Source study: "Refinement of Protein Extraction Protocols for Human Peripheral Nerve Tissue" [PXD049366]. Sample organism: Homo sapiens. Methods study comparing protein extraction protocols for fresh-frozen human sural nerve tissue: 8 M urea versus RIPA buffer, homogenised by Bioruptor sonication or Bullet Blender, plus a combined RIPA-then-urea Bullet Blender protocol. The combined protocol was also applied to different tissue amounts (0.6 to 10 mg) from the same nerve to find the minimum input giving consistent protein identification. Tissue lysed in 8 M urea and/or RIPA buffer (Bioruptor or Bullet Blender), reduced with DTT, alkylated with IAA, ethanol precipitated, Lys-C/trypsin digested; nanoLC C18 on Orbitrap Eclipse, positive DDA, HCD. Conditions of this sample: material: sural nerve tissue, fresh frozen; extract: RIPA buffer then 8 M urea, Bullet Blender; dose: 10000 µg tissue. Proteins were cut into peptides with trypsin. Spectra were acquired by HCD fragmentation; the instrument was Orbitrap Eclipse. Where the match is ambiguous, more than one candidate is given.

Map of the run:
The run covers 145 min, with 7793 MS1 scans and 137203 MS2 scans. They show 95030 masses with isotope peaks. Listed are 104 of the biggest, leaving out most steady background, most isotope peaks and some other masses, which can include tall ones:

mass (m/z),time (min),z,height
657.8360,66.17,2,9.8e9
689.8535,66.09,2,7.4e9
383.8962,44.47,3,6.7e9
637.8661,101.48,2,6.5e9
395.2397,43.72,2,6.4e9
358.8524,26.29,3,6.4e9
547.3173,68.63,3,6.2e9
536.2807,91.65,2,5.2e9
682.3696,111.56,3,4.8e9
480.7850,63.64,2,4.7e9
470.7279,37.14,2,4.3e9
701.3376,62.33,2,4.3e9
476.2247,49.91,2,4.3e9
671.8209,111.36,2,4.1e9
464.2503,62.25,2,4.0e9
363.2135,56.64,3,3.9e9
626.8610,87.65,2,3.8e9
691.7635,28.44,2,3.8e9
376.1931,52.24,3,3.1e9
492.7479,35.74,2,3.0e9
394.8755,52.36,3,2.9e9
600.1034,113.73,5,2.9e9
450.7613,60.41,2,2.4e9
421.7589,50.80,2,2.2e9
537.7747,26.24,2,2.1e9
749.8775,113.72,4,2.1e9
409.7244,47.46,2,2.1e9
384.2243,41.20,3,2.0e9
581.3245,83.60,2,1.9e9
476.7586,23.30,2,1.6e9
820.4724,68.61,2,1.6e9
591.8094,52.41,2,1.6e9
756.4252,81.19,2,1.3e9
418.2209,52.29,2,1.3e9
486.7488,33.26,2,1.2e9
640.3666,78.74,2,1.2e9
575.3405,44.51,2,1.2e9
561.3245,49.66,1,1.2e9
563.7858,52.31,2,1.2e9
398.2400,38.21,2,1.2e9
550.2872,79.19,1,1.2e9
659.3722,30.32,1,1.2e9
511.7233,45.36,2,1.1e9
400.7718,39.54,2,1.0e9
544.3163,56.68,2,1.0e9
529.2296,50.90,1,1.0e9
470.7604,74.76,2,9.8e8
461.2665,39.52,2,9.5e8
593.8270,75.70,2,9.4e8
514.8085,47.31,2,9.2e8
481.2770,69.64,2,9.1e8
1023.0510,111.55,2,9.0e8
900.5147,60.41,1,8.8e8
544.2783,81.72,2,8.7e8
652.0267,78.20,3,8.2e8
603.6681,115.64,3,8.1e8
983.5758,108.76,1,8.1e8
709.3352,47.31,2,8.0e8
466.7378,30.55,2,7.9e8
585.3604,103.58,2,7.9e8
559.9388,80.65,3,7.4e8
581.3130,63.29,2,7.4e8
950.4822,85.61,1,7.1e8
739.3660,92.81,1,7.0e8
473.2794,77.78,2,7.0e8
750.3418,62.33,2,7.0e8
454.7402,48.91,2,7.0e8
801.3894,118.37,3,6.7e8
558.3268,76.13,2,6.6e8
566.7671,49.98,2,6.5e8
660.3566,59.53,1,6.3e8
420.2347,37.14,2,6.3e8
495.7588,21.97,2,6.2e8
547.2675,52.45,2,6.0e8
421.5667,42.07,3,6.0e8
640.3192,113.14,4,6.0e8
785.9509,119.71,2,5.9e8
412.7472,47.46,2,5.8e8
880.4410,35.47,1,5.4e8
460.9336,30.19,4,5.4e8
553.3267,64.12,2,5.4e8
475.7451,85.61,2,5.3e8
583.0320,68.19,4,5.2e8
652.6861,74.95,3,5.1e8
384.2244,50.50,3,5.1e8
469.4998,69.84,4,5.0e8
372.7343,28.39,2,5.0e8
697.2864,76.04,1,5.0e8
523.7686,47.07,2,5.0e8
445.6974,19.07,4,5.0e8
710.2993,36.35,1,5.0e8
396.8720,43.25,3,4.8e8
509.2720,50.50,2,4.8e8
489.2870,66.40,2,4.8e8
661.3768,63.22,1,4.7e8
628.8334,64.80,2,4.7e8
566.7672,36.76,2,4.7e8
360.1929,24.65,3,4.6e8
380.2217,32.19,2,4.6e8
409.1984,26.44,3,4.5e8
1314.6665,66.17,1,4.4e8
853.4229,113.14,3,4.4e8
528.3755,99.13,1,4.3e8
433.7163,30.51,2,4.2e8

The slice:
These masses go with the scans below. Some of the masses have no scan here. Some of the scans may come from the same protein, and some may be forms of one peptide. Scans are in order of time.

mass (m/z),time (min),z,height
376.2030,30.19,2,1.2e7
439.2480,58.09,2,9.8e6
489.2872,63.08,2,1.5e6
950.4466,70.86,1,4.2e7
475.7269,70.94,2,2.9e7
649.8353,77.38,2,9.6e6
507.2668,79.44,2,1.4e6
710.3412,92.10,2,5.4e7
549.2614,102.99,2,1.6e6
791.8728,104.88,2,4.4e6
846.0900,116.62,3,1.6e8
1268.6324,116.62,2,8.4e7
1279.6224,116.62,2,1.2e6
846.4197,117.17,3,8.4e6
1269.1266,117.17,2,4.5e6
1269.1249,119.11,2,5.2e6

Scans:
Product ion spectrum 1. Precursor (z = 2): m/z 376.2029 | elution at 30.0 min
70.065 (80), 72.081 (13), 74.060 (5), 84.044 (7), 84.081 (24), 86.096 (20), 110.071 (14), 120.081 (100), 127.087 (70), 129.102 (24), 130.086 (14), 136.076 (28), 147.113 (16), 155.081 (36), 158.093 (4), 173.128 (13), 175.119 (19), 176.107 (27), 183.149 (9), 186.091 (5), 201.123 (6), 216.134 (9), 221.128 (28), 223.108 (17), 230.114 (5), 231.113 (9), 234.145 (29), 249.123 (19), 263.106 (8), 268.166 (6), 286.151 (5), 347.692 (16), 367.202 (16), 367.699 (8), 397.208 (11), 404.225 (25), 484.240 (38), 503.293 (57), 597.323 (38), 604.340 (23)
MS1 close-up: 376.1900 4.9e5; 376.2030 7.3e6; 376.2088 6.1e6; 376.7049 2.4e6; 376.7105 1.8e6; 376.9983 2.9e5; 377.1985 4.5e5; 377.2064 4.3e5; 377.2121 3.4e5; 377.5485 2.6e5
Labelled peaks: 147.113: y1 | 234.145: y2 | 397.208: y3 | 484.240: y4 | 597.323: y5 | 347.692: y6^2+ | 155.081: b2 | 268.166: b3 | 129.102: y1-18 | 130.086: y1-17 | 216.134: y2-18 | 127.087: a2 | 367.202: parent-18^2+ | 173.128: internal LS-28 | 201.123: internal LS | 70.065: imm P | 84.081: imm K-17 | 86.096: imm L/I | 136.076: imm Y
Best hit: GPLSYSK
How sure: high

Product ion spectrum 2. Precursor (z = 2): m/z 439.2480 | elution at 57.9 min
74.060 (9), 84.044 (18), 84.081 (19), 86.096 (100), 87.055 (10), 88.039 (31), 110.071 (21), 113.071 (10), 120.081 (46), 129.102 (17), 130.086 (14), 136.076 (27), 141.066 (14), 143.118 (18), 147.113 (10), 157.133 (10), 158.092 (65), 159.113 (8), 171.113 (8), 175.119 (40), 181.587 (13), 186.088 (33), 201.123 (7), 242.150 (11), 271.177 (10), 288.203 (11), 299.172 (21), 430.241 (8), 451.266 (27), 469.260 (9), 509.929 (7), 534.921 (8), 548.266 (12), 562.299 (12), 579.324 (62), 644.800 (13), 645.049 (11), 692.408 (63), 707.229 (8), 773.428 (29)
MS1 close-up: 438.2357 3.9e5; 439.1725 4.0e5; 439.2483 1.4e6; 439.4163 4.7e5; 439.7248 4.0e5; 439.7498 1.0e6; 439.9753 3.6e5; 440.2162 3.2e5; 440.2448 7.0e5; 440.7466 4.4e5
Labelled peaks: 175.119: y1 | 288.203: y2 | 451.266: y3 | 579.324: y4 | 692.408: y5 | 186.088: b2 | 299.172: b3 | 562.299: y4-17 | 87.055: a1 | 158.092: a2 | 271.177: a3 | 430.241: parent-18^2+ | 242.150: internal LQ | 84.044: imm Q-17 | 86.096: imm L/I | 136.076: imm Y
Best hit: NALQYLR
How sure: high

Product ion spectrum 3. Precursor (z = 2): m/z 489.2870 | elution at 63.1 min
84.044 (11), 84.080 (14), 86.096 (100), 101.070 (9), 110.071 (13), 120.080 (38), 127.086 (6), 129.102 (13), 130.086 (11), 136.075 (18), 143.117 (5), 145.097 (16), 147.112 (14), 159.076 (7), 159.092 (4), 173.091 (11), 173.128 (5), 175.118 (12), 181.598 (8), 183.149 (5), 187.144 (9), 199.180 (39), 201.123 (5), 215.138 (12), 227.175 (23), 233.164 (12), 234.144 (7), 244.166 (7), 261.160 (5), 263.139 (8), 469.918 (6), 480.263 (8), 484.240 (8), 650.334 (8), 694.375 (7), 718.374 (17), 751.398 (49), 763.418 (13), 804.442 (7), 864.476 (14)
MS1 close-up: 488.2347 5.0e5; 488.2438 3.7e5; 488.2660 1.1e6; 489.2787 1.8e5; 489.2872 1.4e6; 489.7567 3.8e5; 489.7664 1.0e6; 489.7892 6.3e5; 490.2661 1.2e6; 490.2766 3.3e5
Compared with scan 1, this peptide measures about 226.17 Da heavier. Shared peaks include that scan's y1, y2 and y4.
Labelled peaks: 147.112: y1 | 234.144: y2 | 484.240: y4 | 694.375: y6 | 751.398: y7 | 864.476: y8 | 227.175: b2 | 129.102: y1-18 | 130.086: y1-17 | 199.180: a2 | 173.128: internal LS-28 | 201.123: internal LS | 84.080: imm K-17 | 86.096: imm L/I | 136.075: imm Y
Best hit: ILGPLSYSK
How sure: high

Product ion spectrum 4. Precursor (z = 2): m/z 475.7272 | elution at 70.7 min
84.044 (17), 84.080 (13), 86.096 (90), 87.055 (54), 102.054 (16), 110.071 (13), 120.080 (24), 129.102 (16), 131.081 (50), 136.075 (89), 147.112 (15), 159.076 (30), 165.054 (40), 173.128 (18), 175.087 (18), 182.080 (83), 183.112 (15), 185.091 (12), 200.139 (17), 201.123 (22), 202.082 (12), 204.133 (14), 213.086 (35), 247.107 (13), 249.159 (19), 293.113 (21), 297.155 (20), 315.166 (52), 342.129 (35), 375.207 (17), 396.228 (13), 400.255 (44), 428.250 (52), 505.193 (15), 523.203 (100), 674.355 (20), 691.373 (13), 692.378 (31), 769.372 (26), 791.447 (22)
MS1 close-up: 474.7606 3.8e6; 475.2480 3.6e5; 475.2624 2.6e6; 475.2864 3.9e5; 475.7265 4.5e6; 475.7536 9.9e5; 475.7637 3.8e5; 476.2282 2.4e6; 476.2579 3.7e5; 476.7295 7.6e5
Labelled peaks: 182.080: y1 | 523.203: y4 | 201.123: b2 | 315.166: b3 | 428.250: b4 | 769.372: b7 | 293.113: y2-18 | 505.193: y4-18 | 183.112: b2-18 | 297.155: b3-18 | 173.128: a2 | 400.255: a4 | 185.091: internal PD-28 | 202.082: internal SN | 213.086: internal PD | 342.129: internal PDE | 84.044: imm E-18 | 86.096: imm L/I | 87.055: imm N | 102.054: imm E | 136.075: imm Y
Best hit: ISNIPDEY
How sure: fairly high

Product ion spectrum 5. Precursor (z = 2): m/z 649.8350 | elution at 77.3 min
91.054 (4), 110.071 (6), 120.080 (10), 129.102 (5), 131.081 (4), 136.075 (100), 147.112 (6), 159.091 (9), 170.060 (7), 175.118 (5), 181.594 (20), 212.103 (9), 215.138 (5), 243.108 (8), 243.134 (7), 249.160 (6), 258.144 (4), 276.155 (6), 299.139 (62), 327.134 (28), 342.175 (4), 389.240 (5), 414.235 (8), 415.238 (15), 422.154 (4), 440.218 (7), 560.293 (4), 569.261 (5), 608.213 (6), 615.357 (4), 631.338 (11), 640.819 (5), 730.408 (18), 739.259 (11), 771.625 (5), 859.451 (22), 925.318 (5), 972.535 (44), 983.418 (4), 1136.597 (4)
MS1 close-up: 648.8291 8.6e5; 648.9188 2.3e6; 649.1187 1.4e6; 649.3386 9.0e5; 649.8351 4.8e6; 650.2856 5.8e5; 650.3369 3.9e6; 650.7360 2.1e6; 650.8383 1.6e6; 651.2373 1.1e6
Labelled peaks: 147.112: y1 | 276.155: y2 | 389.240: y3 | 631.338: y5 | 730.408: y6 | 859.451: y7 | 972.535: y8 | 327.134: b2 | 440.218: b3 | 569.261: b4 | 129.102: y1-18 | 258.144: y2-18 | 299.139: a2 | 215.138: internal LE-28 | 243.108: internal NQ | 243.134: internal LE | 342.175: internal VNQ | 136.075: imm Y
Best hit: YYLEVNQLEK
How sure: high

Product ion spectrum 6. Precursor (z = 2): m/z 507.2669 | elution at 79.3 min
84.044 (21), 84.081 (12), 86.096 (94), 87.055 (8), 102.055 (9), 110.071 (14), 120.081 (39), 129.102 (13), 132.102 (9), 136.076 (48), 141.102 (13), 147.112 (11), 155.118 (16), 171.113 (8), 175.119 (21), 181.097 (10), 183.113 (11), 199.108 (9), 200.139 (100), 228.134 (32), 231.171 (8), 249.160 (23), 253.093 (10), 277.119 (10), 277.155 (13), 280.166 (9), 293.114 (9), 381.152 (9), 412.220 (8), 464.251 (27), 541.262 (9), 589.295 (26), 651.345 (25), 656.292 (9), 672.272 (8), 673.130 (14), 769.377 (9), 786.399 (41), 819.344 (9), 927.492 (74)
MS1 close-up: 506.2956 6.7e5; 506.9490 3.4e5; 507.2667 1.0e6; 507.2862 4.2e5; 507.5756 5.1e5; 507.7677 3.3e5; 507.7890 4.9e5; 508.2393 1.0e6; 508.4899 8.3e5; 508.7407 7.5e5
Labelled peaks: nothing assigned
Best hit: no confident match

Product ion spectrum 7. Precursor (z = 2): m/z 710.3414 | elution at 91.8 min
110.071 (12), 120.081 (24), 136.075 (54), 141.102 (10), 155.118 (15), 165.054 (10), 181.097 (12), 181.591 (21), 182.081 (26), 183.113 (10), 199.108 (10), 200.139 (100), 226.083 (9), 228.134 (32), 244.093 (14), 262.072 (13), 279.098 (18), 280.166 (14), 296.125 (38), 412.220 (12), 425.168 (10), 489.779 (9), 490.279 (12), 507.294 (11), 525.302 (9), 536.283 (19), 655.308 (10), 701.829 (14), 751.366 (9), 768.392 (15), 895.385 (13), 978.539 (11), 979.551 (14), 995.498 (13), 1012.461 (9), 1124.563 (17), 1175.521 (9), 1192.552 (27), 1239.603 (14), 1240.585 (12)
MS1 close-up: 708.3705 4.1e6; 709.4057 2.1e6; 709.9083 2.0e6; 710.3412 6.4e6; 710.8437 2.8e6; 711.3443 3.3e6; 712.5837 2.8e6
Labelled peaks: 182.081: y1 | 296.125: y2 | 425.168: y3 | 895.385: y7 | 1192.552: y10 | 228.134: b2 | 525.302: b5 | 768.392: b7 | 1124.563: b10 | 279.098: y2-17 | 1175.521: y10-17 | 507.294: b5-18 | 751.366: b7-17 | 200.139: a2 | 701.829: parent-17^2+ | 181.097: internal PT-18 | 199.108: internal PT | 226.083: internal NE-18 | 244.093: internal NE | 412.220: internal PTVN | 655.308: internal PTVNEN | 136.075: imm Y
Best hit: NIPTVNENLENY
How sure: high

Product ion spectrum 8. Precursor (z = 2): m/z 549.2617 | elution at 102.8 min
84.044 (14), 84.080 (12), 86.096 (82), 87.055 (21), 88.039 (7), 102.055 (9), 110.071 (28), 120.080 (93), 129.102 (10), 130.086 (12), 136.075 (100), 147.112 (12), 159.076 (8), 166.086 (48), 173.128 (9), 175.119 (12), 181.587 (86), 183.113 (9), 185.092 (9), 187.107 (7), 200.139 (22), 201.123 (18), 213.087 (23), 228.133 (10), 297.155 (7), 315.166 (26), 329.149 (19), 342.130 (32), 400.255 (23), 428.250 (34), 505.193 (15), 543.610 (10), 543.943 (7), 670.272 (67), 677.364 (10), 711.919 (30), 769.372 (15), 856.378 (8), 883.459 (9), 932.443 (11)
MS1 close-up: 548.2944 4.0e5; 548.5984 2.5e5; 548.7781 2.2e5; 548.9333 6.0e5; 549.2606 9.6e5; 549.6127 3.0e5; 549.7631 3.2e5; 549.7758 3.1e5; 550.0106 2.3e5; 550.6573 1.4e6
Against scan 4, this peptide measures about 147.07 Da heavier. Shared peaks include scan 4's b2, b3, b4 and b7. Shifted by that mass: that scan's y1 to 329.149 (y2 here), y4 to 670.272 (y5 here).
Labelled peaks: 166.086: y1 | 329.149: y2 | 670.272: y5 | 201.123: b2 | 315.166: b3 | 428.250: b4 | 769.372: b7 | 932.443: b8 | 183.113: b2-18 | 297.155: b3-18 | 173.128: a2 | 400.255: a4 | 185.092: internal PD-28 | 200.139: internal NI-28 | 213.087: internal PD | 228.133: internal NI | 342.130: internal PDE | 505.193: internal PDEY | 84.044: imm E-18 | 86.096: imm L/I | 87.055: imm N | 88.039: imm D | 102.055: imm E | 120.080: imm F | 136.075: imm Y
Best hit: ISNIPDEYF
How sure: high

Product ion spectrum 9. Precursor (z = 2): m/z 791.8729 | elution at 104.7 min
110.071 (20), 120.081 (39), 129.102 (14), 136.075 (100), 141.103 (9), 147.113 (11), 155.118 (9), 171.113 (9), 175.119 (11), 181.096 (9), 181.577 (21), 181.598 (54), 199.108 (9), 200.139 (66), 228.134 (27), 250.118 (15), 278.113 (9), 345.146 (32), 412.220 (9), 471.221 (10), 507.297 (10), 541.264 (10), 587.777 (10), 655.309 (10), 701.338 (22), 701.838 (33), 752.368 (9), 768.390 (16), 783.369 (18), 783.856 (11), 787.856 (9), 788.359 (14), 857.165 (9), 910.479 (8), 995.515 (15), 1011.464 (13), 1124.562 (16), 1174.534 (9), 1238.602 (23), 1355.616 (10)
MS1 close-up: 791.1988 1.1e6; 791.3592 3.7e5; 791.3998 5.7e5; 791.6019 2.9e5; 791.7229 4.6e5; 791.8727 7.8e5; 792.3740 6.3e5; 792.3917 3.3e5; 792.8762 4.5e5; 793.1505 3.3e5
Compared with scan 7, this peptide measures about 163.06 Da heavier. The peaks in common include scan 7's b2, b7 and b10. Shifted by that mass: that scan's y1 to 345.146 (y2 here), y10 to 1355.616 (y11 here).
Labelled peaks: 345.146: y2 | 1355.616: y11 | 228.134: b2 | 768.390: b7 | 995.515: b9 | 1124.562: b10 | 1238.602: b11 | 507.297: b5-18 | 200.139: a2 | 783.369: parent-17^2+ | 171.113: internal PT-28 | 181.096: internal PT-18 | 199.108: internal PT | 250.118: internal NY-28 | 278.113: internal NY | 412.220: internal PTVN | 471.221: internal NENL | 541.264: internal PTVNE | 655.309: internal PTVNEN | 136.075: imm Y
Best hit: NIPTVNENLENYY
How sure: medium

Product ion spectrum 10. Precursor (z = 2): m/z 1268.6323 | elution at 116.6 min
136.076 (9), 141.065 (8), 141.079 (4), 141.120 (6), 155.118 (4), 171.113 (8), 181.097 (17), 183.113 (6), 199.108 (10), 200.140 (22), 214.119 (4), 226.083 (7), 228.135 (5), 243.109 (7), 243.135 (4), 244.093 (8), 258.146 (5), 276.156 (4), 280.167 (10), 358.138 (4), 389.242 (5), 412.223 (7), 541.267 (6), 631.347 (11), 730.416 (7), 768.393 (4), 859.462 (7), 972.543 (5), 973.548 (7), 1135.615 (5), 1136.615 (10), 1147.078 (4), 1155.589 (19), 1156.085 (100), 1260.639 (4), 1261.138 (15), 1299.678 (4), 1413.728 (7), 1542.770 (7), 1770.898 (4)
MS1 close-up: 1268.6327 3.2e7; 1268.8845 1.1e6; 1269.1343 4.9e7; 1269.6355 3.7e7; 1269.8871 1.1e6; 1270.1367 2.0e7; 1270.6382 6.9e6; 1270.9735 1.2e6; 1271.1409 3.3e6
Relative to scan 5, this peptide measures about 1237.59 Da heavier. Shared peaks include scan 5's y2, y3, y5, y6, y7 and y8.
Labelled peaks: 276.156: y2 | 389.242: y3 | 631.347: y5 | 730.416: y6 | 859.462: y7 | 972.543: y8 | 1135.615: y9 | 228.135: b2 | 768.393: b7 | 258.146: y2-18 | 200.140: a2 | 358.138: internal NEN | 412.223: internal PTVN | 541.267: internal PTVNE | 136.076: imm Y
Best hit: NIPTVNENLENYYLEVNQLEK
How sure: fairly high

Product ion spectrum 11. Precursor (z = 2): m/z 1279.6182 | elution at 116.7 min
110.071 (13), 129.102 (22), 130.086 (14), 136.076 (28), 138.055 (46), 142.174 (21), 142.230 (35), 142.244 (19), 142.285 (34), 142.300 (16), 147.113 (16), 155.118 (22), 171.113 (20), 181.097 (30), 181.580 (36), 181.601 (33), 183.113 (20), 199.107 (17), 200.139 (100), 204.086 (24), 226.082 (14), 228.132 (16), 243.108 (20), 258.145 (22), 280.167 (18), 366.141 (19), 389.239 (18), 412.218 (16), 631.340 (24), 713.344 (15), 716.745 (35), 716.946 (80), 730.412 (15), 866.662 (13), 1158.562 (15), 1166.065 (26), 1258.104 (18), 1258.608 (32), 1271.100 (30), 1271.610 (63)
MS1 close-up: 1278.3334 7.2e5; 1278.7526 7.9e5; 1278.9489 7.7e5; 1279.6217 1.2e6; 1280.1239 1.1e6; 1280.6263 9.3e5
Labelled peaks: 147.113: y1 | 389.239: y3 | 631.340: y5 | 730.412: y6 | 1166.065: y19^2+ | 228.132: b2 | 129.102: y1-18 | 130.086: y1-17 | 258.145: y2-18 | 200.139: a2 | 1271.100: parent-17^2+ | 412.218: internal PTVN | 136.076: imm Y | 1271.610: parent-17^2+ isotope
Best hit: NIPTVNENLENYYLEVNQLEK, carrying a sodium ion in place of a proton (+21.982 Da) at an undetermined site
How sure: low

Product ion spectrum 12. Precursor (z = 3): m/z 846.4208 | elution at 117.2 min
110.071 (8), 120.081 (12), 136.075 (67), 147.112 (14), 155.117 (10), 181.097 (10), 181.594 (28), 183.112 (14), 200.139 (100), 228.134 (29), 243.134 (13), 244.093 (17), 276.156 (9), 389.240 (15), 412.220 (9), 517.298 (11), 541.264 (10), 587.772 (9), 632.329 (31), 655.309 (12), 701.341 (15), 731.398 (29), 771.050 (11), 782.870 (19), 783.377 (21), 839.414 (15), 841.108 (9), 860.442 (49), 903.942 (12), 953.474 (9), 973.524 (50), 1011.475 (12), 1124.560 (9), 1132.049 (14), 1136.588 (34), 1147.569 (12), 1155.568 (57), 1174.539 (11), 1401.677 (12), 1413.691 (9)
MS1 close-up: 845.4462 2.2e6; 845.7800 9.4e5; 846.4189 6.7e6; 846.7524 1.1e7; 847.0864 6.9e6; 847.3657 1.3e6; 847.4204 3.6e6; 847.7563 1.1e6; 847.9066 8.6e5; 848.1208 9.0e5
Compared with scan 10, the neutral mass is about 0.99 Da heavier. Recurring here: that scan's b2, y2 and y3. Moved by the same mass: scan 10's y5 to 632.329, y6 to 731.398, y7 to 860.442, y8 to 973.524, y9 to 1136.588.
Labelled peaks: 147.112: y1 | 276.156: y2 | 389.240: y3 | 517.298: y4 | 632.329: y5 | 731.398: y6 | 860.442: y7 | 973.524: y8 | 1136.588: y9 | 1413.691: y11 | 1155.568: y19^2+ | 228.134: b2 | 1124.560: b10 | 1401.677: b12 | 200.139: a2 | 243.134: internal LE | 244.093: internal NE | 412.220: internal PTVN | 541.264: internal PTVNE | 655.309: internal PTVNEN | 136.075: imm Y
Best hit: NIPTVNENLENYYLEVN[Deamidated]QLEK
How sure: fairly high

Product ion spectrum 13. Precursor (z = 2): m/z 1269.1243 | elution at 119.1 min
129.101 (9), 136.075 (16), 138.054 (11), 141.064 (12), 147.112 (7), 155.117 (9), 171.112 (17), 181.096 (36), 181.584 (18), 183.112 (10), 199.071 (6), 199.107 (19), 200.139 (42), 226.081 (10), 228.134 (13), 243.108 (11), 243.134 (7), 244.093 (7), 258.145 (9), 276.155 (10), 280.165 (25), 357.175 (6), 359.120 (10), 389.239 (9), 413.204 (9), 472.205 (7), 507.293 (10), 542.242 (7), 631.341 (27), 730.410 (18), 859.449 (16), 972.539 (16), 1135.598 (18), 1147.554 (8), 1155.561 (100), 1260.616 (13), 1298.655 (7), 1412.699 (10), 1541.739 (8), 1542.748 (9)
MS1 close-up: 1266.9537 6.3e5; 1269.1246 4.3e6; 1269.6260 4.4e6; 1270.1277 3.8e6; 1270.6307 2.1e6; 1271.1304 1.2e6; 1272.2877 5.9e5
Labelled peaks: 147.112: y1 | 276.155: y2 | 389.239: y3 | 631.341: y5 | 730.410: y6 | 859.449: y7 | 972.539: y8 | 1135.598: y9 | 1298.655: y10 | 1412.699: y11 | 1541.739: y12 | 1155.561: y19^2+ | 228.134: b2 | 129.101: y1-18 | 258.145: y2-18 | 507.293: b5-18 | 200.139: a2 | 1260.616: parent-17^2+ | 171.112: internal PT-28 | 181.096: internal PT-18 | 199.107: internal PT | 226.081: internal EN-18 | 243.108: internal NQ | 243.134: internal LE | 244.093: internal EN | 357.175: internal ENL | 359.120: internal N[Deamidated]EN | 413.204: internal PTVN[Deamidated] | 472.205: internal N[Deamidated]ENL | 542.242: internal PTVN[Deamidated]E | 136.075: imm Y | 1542.748: y12 isotope
Best hit: NIPTVN[Deamidated]ENLENYYLEVNQLEK
How sure: low
Could also be: NIPTVNEN[Deamidated]LENYYLEVNQLEK - low
Same sequence; the site is what is uncertain.

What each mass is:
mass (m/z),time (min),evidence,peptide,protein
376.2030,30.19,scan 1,GPLSYSK,LUM
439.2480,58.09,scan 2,NALQYLR,LUM
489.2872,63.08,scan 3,ILGPLSYSK,LUM
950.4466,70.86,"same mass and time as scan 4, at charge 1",ISNIPDEY,LUM
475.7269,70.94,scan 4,ISNIPDEY,LUM
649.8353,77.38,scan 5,YYLEVNQLEK,LUM
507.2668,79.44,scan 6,unlabelled,-
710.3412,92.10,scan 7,NIPTVNENLENY,LUM
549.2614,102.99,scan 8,ISNIPDEYF,LUM
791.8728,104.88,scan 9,NIPTVNENLENYY (uncertain),"LUM, if the peptide is right"
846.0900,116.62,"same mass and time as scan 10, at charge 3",NIPTVNENLENYYLEVNQLEK,LUM
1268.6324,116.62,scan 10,NIPTVNENLENYYLEVNQLEK,LUM
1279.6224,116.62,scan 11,"NIPTVNENLENYYLEVNQLEK plus a sodium ion in place of a proton (+21.982 Da), site not determined (only a guess)","LUM, if the peptide is right"
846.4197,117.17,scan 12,NIPTVNENLENYYLEVN[Deamidated]QLEK,LUM
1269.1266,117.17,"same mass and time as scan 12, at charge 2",NIPTVNENLENYYLEVN[Deamidated]QLEK,LUM
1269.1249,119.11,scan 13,NIPTVN[Deamidated]ENLENYYLEVNQLEK (site uncertain),LUM

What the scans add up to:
- Scans 1, 2, 3, 4, 5, 7, 8, 10, 12 and 13: 8 peptides of Lumican (LUM, P51884). These scans cover residues 217-225, 229-235, 268-288 and 297-305 of its 338 residues. Scans 9 and 11 may belong here too.